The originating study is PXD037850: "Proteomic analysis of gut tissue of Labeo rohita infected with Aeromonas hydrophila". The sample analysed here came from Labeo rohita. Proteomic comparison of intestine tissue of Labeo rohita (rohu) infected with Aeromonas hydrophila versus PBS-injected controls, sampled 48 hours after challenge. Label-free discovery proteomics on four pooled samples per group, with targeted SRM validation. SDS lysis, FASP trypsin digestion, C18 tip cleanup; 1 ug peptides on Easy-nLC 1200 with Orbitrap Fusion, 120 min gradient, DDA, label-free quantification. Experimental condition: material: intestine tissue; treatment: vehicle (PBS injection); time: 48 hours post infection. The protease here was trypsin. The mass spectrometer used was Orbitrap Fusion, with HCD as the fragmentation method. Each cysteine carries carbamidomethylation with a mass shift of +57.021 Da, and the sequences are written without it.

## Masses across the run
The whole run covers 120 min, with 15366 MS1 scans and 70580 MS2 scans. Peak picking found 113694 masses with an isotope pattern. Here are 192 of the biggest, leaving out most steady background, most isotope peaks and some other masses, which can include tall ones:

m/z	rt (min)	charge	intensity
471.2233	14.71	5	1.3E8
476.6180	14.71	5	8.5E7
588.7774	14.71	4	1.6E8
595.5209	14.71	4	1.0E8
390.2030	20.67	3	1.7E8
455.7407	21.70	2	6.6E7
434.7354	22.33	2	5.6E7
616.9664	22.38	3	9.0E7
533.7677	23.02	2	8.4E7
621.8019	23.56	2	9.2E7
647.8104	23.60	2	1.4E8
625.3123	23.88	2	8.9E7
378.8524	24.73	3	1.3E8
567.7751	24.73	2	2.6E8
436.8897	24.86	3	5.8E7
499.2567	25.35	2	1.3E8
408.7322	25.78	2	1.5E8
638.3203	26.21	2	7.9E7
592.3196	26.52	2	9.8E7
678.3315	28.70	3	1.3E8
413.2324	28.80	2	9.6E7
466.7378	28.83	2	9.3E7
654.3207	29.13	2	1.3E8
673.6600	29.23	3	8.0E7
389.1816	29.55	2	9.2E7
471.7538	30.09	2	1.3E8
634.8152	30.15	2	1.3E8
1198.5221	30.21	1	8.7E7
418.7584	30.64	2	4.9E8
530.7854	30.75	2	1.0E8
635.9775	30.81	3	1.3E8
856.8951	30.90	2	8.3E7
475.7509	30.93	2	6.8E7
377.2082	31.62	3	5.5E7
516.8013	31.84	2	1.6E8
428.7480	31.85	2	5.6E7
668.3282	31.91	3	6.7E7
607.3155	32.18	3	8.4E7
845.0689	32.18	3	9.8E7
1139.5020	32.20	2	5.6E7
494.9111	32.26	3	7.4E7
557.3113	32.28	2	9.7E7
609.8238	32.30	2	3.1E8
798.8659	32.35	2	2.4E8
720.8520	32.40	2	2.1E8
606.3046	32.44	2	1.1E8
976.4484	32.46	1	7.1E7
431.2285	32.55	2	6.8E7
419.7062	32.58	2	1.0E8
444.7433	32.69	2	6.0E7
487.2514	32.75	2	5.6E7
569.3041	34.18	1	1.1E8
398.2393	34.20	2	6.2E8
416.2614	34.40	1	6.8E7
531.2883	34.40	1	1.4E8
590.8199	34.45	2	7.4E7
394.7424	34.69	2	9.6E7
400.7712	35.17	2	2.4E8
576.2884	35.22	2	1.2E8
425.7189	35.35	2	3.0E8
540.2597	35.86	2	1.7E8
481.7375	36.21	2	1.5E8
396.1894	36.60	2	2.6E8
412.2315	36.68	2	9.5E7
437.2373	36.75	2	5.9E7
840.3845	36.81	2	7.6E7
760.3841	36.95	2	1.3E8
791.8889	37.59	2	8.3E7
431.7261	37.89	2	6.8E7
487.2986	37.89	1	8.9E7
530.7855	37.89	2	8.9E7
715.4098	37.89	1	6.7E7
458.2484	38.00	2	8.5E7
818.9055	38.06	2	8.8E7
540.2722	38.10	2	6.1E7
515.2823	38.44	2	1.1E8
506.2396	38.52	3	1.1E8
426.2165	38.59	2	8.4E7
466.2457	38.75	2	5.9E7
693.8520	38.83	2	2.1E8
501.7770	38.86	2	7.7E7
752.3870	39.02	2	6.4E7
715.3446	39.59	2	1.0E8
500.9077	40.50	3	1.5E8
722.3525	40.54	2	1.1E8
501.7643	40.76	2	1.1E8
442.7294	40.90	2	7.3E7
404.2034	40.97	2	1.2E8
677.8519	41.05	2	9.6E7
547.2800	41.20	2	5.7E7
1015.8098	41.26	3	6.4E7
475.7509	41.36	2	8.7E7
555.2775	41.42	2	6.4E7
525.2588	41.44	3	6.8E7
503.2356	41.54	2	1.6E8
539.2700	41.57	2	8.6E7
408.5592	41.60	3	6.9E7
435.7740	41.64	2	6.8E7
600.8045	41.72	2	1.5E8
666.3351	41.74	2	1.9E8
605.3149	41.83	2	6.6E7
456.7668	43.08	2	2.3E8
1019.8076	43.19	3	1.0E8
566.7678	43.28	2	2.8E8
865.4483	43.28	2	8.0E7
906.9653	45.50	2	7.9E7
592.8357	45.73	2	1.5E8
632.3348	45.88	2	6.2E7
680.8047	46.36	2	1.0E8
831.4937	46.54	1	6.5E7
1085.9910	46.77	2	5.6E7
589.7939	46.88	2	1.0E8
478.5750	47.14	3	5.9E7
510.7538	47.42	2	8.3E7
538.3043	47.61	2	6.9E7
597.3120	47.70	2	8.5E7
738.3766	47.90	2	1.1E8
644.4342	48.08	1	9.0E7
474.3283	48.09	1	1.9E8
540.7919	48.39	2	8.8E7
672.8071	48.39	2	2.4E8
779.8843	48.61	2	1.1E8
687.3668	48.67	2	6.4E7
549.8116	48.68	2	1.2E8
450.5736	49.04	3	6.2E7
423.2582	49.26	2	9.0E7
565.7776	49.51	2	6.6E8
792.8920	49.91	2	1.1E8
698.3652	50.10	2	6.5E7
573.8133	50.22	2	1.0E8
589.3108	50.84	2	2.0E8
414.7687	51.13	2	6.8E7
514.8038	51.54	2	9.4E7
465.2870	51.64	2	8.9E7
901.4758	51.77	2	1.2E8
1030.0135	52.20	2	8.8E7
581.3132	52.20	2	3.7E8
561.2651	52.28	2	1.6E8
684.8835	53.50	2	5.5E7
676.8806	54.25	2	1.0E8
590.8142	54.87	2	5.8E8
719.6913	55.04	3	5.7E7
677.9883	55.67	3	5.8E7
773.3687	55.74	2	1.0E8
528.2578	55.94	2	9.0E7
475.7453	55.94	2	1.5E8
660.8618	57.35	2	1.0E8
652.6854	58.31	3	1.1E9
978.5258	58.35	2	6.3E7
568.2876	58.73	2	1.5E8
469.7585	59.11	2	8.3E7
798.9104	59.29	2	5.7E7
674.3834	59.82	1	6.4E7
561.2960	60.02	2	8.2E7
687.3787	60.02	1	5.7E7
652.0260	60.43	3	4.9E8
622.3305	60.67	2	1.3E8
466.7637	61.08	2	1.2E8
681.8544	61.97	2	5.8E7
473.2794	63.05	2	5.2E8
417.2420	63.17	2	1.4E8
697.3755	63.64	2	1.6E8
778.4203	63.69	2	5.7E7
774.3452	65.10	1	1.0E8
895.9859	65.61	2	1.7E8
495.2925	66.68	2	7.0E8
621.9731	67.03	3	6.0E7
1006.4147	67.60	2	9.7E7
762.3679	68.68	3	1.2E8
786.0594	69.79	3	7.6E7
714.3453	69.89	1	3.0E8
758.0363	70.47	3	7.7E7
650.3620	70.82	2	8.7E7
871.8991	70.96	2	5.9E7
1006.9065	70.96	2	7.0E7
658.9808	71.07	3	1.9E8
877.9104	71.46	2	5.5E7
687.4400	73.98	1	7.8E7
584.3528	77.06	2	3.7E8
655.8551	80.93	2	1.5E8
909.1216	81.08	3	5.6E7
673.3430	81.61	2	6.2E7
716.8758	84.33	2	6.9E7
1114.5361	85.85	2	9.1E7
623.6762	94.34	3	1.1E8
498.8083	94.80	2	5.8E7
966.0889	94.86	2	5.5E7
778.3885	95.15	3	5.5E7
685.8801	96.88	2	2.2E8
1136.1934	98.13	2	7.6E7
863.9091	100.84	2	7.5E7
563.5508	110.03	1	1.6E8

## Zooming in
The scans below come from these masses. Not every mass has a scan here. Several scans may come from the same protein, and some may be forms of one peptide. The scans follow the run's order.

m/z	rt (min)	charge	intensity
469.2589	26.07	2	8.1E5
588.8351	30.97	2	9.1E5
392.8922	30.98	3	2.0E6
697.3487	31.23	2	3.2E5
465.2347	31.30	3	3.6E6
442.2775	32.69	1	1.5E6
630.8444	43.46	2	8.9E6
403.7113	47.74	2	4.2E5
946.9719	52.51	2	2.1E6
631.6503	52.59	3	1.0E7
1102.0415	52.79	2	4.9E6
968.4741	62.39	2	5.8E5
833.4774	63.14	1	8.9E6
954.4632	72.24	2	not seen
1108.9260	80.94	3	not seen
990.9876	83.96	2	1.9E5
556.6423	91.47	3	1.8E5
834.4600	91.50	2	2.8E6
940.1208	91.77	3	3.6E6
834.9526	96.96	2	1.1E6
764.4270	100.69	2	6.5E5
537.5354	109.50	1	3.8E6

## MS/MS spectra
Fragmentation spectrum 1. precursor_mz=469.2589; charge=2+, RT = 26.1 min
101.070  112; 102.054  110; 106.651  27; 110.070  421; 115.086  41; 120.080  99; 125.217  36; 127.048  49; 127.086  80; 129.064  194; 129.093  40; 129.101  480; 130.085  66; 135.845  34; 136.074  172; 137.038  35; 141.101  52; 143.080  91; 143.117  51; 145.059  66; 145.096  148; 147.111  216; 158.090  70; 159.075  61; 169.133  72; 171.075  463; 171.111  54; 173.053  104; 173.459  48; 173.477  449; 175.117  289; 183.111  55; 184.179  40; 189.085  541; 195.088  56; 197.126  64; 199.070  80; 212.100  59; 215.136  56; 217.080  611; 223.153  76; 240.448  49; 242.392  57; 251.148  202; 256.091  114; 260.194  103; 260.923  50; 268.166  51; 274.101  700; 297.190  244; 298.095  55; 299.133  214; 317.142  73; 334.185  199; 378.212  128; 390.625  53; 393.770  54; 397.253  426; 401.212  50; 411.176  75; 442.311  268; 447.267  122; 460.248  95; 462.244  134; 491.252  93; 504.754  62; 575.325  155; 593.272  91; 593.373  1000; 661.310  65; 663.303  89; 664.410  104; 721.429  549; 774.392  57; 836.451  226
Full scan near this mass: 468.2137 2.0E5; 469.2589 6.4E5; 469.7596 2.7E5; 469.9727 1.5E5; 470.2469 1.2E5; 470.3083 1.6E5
Match: TDGAPVHLK
Reliability: 99%
Fragment ions: 147.111: y1 +K, 260.194: y2 +L, 397.253: y3 +H, 593.373: y5 +PV, 297.190: y5^2, 664.410: y6 +A, 721.429: y7 +G, 836.451: y8 +D, 217.080: b2 +TD, 274.101: b3 +G, 129.101: y1-H2O, 130.085: y1-NH3, 199.070: b2-H2O, 256.091: b3-H2O, 189.085: a2, 460.248: parent-H2O^2, 101.070: int. GA-CO, 129.064: int. GA, 145.059: int. DG-CO, 169.133: int. PV-CO, 173.053: int. DG, 197.126: int. PV, 223.153: int. HL-CO, 251.148: int. HL, 268.166: int. APV, 334.185: int. PVH, 447.267: int. PVHL, 110.070: imm(H)

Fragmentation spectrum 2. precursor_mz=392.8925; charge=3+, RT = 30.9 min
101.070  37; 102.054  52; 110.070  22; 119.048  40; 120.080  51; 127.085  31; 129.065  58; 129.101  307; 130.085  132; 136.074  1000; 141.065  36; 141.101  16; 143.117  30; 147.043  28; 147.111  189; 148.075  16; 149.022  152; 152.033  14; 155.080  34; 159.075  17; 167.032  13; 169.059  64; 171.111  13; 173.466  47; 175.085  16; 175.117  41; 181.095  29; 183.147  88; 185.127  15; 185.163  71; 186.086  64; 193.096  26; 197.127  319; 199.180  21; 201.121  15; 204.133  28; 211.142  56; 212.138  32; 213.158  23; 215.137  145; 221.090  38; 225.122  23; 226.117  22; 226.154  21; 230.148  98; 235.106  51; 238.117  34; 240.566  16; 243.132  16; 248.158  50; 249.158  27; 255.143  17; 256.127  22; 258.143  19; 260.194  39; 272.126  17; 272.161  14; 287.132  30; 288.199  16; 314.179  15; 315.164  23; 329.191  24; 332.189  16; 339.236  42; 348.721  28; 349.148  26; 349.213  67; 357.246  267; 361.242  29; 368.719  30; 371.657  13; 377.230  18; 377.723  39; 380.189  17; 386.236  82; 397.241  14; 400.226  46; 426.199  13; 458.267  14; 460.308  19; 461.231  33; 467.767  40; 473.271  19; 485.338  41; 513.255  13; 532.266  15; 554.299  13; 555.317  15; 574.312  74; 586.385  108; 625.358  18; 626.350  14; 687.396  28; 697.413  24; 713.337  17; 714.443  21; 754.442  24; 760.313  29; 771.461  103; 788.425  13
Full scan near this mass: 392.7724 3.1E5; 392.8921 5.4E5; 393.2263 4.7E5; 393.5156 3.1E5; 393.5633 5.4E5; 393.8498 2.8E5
Match: ELYGQTKPLK
Reliability: 99%
Fragment ions: 147.111: y1 +K, 260.194: y2 +L, 357.246: y3 +P, 485.338: y4 +K, 586.385: y5 +T, 714.443: y6 +Q, 771.461: y7 +G, 386.236: y7^2, 467.767: y8^2 +Y, 243.132: b2 +EL, 129.101: y1-H2O, 130.085: y1-NH3, 339.236: y3-H2O, 697.413: y6-NH3, 348.721: y6-H2O^2, 349.213: y6-NH3^2, 754.442: y7-NH3, 377.230: y7-H2O^2, 377.723: y7-NH3^2, 225.122: b2-H2O, 102.054: a1, 215.137: a2, 183.147: int. PL-CO, 186.086: int. GQ, 193.096: int. YG-CO, 211.142: int. PL, 212.138: int. TK-H2O, 221.090: int. YG, 226.154: int. KP, 230.148: int. TK, 287.132: int. GQT, 349.148: int. YGQ, 101.070: imm(Q), 136.074: imm(Y)

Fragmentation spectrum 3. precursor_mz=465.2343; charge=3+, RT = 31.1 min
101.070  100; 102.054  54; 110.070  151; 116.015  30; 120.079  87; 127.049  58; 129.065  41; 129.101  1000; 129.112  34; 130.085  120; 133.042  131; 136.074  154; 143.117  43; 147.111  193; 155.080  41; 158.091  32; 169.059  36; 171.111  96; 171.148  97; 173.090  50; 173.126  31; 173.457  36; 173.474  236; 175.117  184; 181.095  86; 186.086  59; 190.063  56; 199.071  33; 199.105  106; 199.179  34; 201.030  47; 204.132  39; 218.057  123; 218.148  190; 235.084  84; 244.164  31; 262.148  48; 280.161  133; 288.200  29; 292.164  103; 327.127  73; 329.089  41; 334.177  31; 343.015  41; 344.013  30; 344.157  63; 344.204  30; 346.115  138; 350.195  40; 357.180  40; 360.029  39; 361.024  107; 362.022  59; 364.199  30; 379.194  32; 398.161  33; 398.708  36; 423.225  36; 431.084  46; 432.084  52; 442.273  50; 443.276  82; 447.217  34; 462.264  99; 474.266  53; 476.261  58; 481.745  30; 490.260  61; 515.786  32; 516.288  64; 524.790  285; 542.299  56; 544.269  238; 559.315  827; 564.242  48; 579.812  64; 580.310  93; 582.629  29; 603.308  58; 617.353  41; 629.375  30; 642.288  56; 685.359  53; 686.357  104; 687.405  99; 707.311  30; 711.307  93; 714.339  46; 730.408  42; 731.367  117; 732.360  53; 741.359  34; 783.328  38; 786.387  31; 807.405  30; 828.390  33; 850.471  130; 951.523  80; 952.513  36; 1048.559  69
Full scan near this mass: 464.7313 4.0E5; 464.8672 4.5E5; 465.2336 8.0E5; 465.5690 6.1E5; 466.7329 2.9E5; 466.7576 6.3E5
Match: CGQPTYKPSISR
Reliability: 99%
Fragment ions: 175.117: y1 +R, 262.148: y2 +S, 462.264: y4 +SI, 559.315: y5 +P, 280.161: y5^2, 687.405: y6 +K, 344.204: y6^2, 850.471: y7 +Y, 951.523: y8 +T, 476.261: y8^2, 1048.559: y9 +P, 524.790: y9^2, 350.195: y9^3, 218.057: b2 +CG, 346.115: b3 +Q, 158.091: y1-NH3, 515.786: y9-H2O^2, 579.812: y10-H2O^2, 580.310: y10-NH3^2, 329.089: b3-NH3, 133.042: a1, 190.063: a2, 490.260: int. PTYK, 101.070: imm(Q), 129.112: imm(R), 136.074: imm(Y)

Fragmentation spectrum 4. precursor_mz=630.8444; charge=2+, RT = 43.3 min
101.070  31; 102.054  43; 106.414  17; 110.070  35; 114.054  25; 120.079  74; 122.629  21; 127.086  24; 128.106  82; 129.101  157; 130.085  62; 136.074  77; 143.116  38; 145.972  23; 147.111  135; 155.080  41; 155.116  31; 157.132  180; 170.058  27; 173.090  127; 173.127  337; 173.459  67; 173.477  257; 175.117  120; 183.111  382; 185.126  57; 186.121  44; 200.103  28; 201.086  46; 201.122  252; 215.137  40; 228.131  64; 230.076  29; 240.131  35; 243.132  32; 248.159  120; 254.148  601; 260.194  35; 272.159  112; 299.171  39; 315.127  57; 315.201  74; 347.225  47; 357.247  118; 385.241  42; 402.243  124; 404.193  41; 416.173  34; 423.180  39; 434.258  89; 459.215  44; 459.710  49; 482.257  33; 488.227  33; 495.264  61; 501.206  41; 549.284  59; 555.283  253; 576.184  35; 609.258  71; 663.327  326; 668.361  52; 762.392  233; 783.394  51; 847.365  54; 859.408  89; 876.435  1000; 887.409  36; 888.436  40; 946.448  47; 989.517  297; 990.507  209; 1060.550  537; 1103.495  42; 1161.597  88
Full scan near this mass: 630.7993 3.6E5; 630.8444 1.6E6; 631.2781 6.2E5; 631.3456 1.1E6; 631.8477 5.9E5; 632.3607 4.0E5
Match: VTAINVNDSVTK
Reliability: 99%
Fragment ions: 147.111: y1 +K, 248.159: y2 +T, 347.225: y3 +V, 434.258: y4 +S, 549.284: y5 +D, 663.327: y6 +N, 762.392: y7 +V, 876.435: y8 +N, 989.517: y9 +I, 495.264: y9^2, 1060.550: y10 +A, 1161.597: y11 +T, 201.122: b2 +VT, 272.159: b3 +A, 385.241: b4 +I, 129.101: y1-H2O, 130.085: y1-NH3, 859.408: y8-NH3, 183.111: b2-H2O, 254.148: b3-H2O, 482.257: b5-NH3, 173.127: a2, 357.247: a4, 155.080: int. TA-H2O, 157.132: int. AI-CO, 173.090: int. TA, 185.126: int. AI, 228.131: int. IN, 230.076: int. ND, 299.171: int. AIN, 416.173: int. VNDS

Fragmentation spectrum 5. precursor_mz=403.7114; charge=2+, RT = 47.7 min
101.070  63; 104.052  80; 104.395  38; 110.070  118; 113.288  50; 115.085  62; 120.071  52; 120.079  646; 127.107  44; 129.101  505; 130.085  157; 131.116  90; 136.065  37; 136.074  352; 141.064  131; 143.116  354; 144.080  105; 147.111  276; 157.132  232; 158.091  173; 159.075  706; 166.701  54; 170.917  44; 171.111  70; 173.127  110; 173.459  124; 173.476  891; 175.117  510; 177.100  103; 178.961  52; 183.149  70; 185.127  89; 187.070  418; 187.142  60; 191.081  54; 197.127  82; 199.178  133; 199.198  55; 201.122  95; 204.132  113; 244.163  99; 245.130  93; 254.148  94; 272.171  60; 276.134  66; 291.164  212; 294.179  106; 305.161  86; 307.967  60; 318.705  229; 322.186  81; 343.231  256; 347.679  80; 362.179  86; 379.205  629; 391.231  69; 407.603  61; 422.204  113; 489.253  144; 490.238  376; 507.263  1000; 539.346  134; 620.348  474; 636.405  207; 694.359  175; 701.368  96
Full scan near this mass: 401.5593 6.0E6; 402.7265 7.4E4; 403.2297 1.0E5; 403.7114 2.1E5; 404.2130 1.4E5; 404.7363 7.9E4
Match: DALQGFR
Reliability: 90%
Fragment ions: 175.117: y1 +R, 322.186: y2 +F, 379.205: y3 +G, 507.263: y4 +Q, 620.348: y5 +L, 187.070: b2 +DA, 158.091: y1-NH3, 305.161: y2-NH3, 362.179: y3-NH3, 489.253: y4-H2O, 490.238: y4-NH3, 159.075: a2, 157.132: int. AL-CO, 185.127: int. AL, 101.070: imm(Q), 120.079: imm(F)

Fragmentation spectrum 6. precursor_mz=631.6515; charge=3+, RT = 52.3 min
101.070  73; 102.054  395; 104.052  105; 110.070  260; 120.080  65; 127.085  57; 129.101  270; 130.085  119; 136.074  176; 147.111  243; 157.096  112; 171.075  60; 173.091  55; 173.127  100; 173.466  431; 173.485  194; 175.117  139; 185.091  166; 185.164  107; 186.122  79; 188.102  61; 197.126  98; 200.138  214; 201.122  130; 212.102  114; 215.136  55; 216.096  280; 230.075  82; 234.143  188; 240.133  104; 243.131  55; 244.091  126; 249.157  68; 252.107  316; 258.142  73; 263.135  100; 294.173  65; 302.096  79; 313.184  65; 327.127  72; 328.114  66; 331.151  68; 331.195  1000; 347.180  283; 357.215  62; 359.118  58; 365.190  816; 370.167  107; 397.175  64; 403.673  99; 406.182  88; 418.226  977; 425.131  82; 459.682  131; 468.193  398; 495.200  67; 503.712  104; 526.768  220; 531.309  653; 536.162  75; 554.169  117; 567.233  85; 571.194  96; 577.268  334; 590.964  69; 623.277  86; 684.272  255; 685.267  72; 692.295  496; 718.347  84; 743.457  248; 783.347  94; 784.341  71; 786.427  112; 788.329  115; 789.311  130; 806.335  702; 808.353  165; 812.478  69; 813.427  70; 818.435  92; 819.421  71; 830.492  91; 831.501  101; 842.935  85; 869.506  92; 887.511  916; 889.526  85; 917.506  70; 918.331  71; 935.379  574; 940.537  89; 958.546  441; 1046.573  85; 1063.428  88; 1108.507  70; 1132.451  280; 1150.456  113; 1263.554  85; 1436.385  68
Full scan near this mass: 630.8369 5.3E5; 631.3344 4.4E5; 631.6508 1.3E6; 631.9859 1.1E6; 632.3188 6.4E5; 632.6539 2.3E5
Match: HNLPDDNEAGSLVISPSK
Reliability: 99%
Fragment ions: 147.111: y1 +K, 234.143: y2 +S, 331.195: y3 +P, 418.226: y4 +S, 531.309: y5 +I, 743.457: y7 +LV, 830.492: y8 +S, 887.511: y9 +G, 958.546: y10 +A, 252.107: b2 +HN, 365.190: b3 +L, 577.268: b5 +PD, 692.295: b6 +D, 806.335: b7 +N, 403.673: b7^2, 935.379: b8 +E, 468.193: b8^2, 503.712: b9^2 +A, 1063.428: b10 +G, 1150.456: b11 +S, 1263.554: b12 +L, 129.101: y1-H2O, 130.085: y1-NH3, 313.184: y3-H2O, 157.096: y3-H2O^2, 812.478: y8-H2O, 869.506: y9-H2O, 940.537: y10-H2O, 347.180: b3-H2O, 788.329: b7-H2O, 789.311: b7-NH3, 459.682: b8-NH3^2, 495.200: b9-NH3^2, 1132.451: b11-H2O, 623.277: b12-H2O^2, 173.127: int. SL-CO, 185.091: int. SP, 201.122: int. SL, 216.096: int. AGS, 230.075: int. DN, 240.133: int. GSL-H2O, 244.091: int. NE, 258.142: int. GSL, 359.118: int. DNE, 571.194: int. PDDNE, 102.054: imm(E), 110.070: imm(H)

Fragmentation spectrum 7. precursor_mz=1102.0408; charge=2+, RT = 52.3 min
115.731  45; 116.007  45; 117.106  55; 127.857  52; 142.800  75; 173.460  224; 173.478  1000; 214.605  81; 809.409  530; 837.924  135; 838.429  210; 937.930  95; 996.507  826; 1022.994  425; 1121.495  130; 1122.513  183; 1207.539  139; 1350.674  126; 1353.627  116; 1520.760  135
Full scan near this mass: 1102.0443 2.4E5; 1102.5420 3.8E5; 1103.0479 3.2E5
Match: unassigned

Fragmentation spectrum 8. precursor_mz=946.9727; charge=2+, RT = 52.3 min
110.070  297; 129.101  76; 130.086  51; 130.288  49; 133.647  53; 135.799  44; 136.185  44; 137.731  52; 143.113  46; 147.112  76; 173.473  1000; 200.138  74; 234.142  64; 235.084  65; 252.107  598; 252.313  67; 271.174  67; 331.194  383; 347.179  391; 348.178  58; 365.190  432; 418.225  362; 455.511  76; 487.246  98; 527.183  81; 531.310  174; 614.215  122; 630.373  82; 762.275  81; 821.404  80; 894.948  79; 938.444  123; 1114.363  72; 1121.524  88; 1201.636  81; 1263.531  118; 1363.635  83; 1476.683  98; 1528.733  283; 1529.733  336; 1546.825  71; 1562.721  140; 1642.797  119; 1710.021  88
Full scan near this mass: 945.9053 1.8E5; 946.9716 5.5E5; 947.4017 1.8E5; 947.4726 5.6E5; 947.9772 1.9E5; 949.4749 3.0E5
The same neutral mass as scan 6, in a different charge state and at about the same time. The peaks in common include that scan's b2, b3, y1, y2, y3, y4 and y5.
Match: HNLPDDNEAGSLVISPSK
Reliability: 99%
Fragment ions: 147.112: y1 +K, 234.142: y2 +S, 331.194: y3 +P, 418.225: y4 +S, 531.310: y5 +I, 630.373: y6 +V, 1201.636: y12, 1528.733: y15 +PDD, 252.107: b2 +HN, 365.190: b3 +L, 1562.721: b15, 129.101: y1-H2O, 130.086: y1-NH3, 347.179: b3-H2O, 938.444: parent-NH3^2, 110.070: imm(H), 1529.733: y15 isotope

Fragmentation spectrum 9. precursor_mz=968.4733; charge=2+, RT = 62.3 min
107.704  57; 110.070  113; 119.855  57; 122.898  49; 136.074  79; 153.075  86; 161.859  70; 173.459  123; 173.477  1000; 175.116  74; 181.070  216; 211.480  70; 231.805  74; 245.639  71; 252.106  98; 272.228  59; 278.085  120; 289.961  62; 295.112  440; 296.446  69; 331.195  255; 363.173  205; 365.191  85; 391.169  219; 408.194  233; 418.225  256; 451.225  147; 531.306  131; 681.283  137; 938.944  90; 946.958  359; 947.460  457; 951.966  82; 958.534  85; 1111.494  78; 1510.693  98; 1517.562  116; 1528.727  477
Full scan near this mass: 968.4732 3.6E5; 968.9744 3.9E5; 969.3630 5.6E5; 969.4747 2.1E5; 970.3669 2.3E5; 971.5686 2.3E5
Match: [Carbamyl]-HNLPDDNEAGSLVISPSK
Reliability: 40%
Runners-up: another sequence or form (confidence 60%)
Fragment ions: 331.195: y3 +PSK, 418.225: y4 +S, 531.306: y5 +I, 1528.727: y15, 181.070: b1 +[Carbamyl]-H, 295.112: b2 +N, 408.194: b3 +L, 278.085: b2-NH3, 391.169: b3-NH3, 153.075: a1, 110.070: imm(H)

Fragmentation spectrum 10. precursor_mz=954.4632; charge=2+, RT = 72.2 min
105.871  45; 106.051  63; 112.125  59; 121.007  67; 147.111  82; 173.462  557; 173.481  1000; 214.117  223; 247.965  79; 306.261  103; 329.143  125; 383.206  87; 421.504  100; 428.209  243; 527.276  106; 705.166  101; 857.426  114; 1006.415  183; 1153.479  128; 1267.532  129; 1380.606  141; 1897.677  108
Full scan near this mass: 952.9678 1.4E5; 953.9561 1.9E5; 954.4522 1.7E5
Match: VNVDVINFGEEEANTEK as its M+1 isotope
Reliability: 90%
Fragment ions: 147.111: y1 +K, 1006.415: y9, 1153.479: y10 +F, 1267.532: y11 +N, 1380.606: y12 +I, 214.117: b2 +VN, 428.209: b4 +VD, 527.276: b5 +V, 329.143: int. NVD

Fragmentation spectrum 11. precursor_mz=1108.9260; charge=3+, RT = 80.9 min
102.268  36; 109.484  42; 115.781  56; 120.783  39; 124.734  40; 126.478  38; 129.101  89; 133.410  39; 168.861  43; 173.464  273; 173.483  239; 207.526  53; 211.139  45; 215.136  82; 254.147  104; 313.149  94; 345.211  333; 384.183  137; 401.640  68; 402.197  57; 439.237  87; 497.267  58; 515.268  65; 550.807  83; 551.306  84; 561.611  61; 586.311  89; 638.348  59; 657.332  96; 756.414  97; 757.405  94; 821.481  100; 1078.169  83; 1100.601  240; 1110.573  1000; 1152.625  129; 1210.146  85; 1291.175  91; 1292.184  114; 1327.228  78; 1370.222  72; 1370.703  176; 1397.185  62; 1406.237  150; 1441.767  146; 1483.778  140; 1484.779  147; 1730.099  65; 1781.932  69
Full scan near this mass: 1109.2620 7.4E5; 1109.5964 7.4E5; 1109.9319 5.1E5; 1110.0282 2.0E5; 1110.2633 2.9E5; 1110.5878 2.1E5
Match: LTGATAASAYNPQGLKPTVPSQAPPMIFAVPTK
Reliability: 90%
Fragment ions: 345.211: y3 +PTK, 1100.601: y10, 550.807: y10^2, 1483.778: y14, 1152.625: y22^2, 1291.175: y24^2 +YN, 1370.222: y26^2 +SA, 215.136: b2 +LT, 515.268: b6, 586.311: b7 +A, 129.101: y1-H2O, 254.147: b3-H2O, 497.267: b6-H2O, 1397.185: b28-NH3^2, 313.149: int. PSQ, 384.183: int. PSQA, 657.332: int. PPMIFA, 551.306: y10^2 isotope, 1484.779: y14 isotope

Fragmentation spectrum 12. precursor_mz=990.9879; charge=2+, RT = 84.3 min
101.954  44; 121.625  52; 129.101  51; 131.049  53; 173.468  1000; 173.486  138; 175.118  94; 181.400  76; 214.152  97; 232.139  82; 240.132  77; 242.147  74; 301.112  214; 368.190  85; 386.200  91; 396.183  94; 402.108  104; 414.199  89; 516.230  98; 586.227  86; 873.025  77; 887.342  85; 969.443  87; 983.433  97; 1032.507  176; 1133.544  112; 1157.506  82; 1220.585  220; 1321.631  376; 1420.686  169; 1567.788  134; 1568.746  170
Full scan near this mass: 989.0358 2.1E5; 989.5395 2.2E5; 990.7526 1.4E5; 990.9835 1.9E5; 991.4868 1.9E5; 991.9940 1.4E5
Match: EGNIFVTSTGCEDIILGR
Reliability: 99%
Fragment ions: 175.118: y1 +R, 232.139: y2 +G, 1032.507: y9, 1133.544: y10 +T, 1220.585: y11 +S, 1321.631: y12 +T, 301.112: b3 +EGN, 414.199: b4 +I, 396.183: b4-H2O, 386.200: a4

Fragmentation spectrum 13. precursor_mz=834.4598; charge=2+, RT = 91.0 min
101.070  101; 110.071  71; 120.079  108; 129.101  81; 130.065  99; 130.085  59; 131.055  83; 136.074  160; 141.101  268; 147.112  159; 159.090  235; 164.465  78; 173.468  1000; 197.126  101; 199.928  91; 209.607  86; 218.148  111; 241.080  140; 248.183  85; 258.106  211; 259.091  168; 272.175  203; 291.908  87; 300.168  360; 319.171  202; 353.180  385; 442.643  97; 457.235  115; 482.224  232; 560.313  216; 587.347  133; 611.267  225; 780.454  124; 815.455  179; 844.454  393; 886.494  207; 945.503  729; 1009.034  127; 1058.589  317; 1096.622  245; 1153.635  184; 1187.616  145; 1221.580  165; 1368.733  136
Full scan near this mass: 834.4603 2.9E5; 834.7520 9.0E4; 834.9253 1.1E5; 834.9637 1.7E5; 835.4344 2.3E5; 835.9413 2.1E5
Match: LWTNGPIADILQQAK
Reliability: 99%
Fragment ions: 147.112: y1 +K, 218.148: y2 +A, 587.347: y5 +LQQ, 815.455: y7 +DI, 886.494: y8 +A, 1096.622: y10 +PI, 1153.635: y11 +G, 1368.733: y13 +TN, 300.168: b2 +LW, 129.101: y1-H2O, 130.085: y1-NH3, 457.235: y4-NH3, 272.175: a2, 101.070: imm(Q), 159.090: imm(W)

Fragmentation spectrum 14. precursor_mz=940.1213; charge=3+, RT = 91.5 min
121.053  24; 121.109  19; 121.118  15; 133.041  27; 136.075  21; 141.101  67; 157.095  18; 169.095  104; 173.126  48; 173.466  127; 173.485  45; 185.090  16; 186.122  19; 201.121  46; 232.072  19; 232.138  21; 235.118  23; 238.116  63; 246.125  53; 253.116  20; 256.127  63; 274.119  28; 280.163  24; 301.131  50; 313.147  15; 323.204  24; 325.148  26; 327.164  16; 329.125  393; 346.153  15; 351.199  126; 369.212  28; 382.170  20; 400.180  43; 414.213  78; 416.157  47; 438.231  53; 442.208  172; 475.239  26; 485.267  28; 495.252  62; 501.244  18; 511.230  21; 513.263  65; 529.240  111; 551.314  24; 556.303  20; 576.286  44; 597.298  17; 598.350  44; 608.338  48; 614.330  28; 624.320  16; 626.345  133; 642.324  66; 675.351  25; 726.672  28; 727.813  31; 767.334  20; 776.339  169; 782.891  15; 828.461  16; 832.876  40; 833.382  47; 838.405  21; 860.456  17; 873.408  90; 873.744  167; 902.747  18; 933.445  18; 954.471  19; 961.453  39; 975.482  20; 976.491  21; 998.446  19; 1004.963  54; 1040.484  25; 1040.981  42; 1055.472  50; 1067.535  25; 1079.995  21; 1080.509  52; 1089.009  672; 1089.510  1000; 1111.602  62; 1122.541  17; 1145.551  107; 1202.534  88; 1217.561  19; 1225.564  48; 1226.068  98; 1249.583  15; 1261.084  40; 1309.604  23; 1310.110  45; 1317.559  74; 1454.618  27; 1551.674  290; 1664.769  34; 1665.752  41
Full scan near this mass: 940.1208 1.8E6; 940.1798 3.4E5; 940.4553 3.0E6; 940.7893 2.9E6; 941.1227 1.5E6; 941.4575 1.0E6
Match: ISPACLPASGSILPHDFGCYVTGWGR
Reliability: 99%
Fragment ions: 232.138: y2 +GR, 475.239: y4 +GW, 576.286: y5 +T, 675.351: y6 +V, 998.446: y8 +CY, 1055.472: y9 +G, 1202.534: y10 +F, 1317.559: y11 +D, 1454.618: y12 +H, 727.813: y12^2, 1551.674: y13 +P, 776.339: y13^2, 1664.769: y14 +L, 832.876: y14^2, 961.453: y17^2 +GSI, 1004.963: y18^2 +S, 1040.484: y19^2 +A, 1089.009: y20^2 +P, 1145.551: y21^2 +L, 1225.564: y22^2 +C, 1261.084: y23^2 +A, 1309.604: y24^2 +P, 873.408: y24^3, 201.121: b2 +IS, 369.212: b4 +PA, 529.240: b5 +C, 642.324: b6 +L, 954.471: b10, 767.334: y13-H2O^2, 1079.995: y20-H2O^2, 280.163: b3-H2O, 351.199: b4-H2O, 511.230: b5-H2O, 624.320: b6-H2O, 173.126: a2, 501.244: a5, 614.330: a6, 238.116: int. SPA-H2O, 256.127: int. SPA, 301.131: int. GWG, 313.147: int. PASG, 329.125: int. PAC, 400.180: int. PASGS, 416.157: int. SPAC, 442.208: int. PACL, 513.263: int. PASGSI, 133.041: imm(C(cam)), 136.075: imm(Y), 833.382: y14^2 isotope, 873.744: y24^3 isotope, 1040.981: y19^2 isotope, 1089.510: y20^2 isotope, 1226.068: y22^2 isotope, 1310.110: y24^2 isotope

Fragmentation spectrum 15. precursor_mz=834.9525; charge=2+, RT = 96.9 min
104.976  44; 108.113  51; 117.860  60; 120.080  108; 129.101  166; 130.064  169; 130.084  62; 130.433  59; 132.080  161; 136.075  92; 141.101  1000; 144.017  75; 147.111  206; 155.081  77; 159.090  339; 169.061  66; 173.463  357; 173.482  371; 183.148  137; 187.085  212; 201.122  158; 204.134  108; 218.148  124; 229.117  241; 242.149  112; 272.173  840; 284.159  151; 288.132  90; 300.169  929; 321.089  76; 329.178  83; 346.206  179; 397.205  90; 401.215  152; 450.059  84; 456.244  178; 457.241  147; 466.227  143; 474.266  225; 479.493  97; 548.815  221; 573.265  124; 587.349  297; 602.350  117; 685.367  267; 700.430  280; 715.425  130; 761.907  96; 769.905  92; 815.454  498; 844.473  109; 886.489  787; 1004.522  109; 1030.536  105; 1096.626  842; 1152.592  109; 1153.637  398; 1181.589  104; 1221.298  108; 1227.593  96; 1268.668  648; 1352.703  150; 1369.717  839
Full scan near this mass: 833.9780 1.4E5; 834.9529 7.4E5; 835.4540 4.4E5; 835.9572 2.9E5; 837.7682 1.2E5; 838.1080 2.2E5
Against scan 13, the neutral mass is about 0.99 Da heavier. The peaks in common include that scan's b2, y1, y2, y5, y7, y8, y10 and y11. Shifted by that mass: scan 13's y13 to 1369.717.
Match: LWTN[Deamidated]GPIADILQQAK
Reliability: 99%
Fragment ions: 147.111: y1 +K, 218.148: y2 +A, 346.206: y3 +Q, 474.266: y4 +Q, 587.349: y5 +L, 700.430: y6 +I, 815.454: y7 +D, 886.489: y8 +A, 1096.626: y10 +PI, 548.815: y10^2, 1153.637: y11 +G, 1268.668: y12 +N[Deamidated], 1369.717: y13 +T, 685.367: y13^2, 300.169: b2 +LW, 401.215: b3 +T, 573.265: b5 +N[Deamidated]G, 129.101: y1-H2O, 130.084: y1-NH3, 201.122: y2-NH3, 329.178: y3-NH3, 457.241: y4-NH3, 1352.703: y13-NH3, 272.173: a2, 155.081: int. GP, 229.117: int. DI, 242.149: int. LQ, 288.132: int. WT, 397.205: int. PIAD, 159.090: imm(W)

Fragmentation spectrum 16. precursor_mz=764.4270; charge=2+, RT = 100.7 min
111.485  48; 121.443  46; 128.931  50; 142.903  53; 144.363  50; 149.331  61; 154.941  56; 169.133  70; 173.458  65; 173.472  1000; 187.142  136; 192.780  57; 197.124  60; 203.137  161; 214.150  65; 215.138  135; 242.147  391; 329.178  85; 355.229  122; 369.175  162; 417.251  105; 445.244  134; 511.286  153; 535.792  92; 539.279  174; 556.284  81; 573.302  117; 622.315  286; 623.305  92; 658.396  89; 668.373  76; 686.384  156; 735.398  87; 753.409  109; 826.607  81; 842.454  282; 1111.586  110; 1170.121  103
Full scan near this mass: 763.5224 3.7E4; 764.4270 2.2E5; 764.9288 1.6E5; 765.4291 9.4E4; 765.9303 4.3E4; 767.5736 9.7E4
Match: unknown

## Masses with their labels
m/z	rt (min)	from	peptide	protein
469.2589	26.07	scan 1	TDGAPVHLK	Cytochrome c oxidase subunit 7A-related protein, mitochondrial (A0ABQ8M4U1)
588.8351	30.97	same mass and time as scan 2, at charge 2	ELYGQTKPLK	Adenosylhomocysteinase (A0ABQ8MLZ8)
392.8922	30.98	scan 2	ELYGQTKPLK	Adenosylhomocysteinase (A0ABQ8MLZ8)
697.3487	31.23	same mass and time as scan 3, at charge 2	CGQPTYKPSISR	pancreatic elastase II (A0A498NSI9)
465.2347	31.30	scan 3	CGQPTYKPSISR	pancreatic elastase II (A0A498NSI9)
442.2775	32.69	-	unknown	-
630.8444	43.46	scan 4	VTAINVNDSVTK	Adenosylhomocysteinase (A0ABQ8MLZ8)
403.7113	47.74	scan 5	DALQGFR	U2 small nuclear ribonucleoprotein B (A0ABQ8MZA6)
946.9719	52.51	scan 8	HNLPDDNEAGSLVISPSK	pancreatic elastase II (A0A498NSI9)
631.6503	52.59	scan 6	HNLPDDNEAGSLVISPSK	pancreatic elastase II (A0A498NSI9)
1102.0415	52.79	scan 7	unknown	-
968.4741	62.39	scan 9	[Carbamyl]-HNLPDDNEAGSLVISPSK (only a guess)	pancreatic elastase II (A0A498NSI9), if the peptide is right
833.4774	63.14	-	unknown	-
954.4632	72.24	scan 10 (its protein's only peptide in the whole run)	VNVDVINFGEEEANTEK as its M+1 isotope	26S proteasome non-ATPase regulatory subunit 4 (A0A498LB57) (rests on one peptide)
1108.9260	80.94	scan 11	LTGATAASAYNPQGLKPTVPSQAPPMIFAVPTK	Cytochrome c oxidase subunit 7A-related protein, mitochondrial (A0ABQ8M4U1)
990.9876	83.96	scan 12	EGNIFVTSTGCEDIILGR	Adenosylhomocysteinase (A0ABQ8MLZ8)
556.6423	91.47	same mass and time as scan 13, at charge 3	LWTNGPIADILQQAK	pancreatic elastase II (A0A498NSI9)
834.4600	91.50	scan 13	LWTNGPIADILQQAK	pancreatic elastase II (A0A498NSI9)
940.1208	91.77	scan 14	ISPACLPASGSILPHDFGCYVTGWGR	pancreatic elastase II (A0A498NSI9)
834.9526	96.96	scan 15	LWTN[Deamidated]GPIADILQQAK	pancreatic elastase II (A0A498NSI9)
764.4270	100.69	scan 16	unknown	-
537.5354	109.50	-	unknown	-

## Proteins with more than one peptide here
- Scans 1 and 11: 2 peptides of Cytochrome c oxidase subunit 7A-related protein, mitochondrial (H4Q32_008940, A0ABQ8M4U1). These scans cover residues 12-44 and 71-79 of its 116 residues.
- Scans 2, 4 and 12: 3 peptides of Adenosylhomocysteinase (H4Q32_012465, A0ABQ8MLZ8). These scans cover residues 39-48, 178-189 and 271-288 of its 435 residues.
- Scans 3, 6, 8, 13, 14 and 15: 4 peptides of pancreatic elastase II (ROHU_014834, A0A498NSI9). These scans cover residues 16-27, 86-103 and 134-174 of its 1123 residues. Scan 9 may belong here too.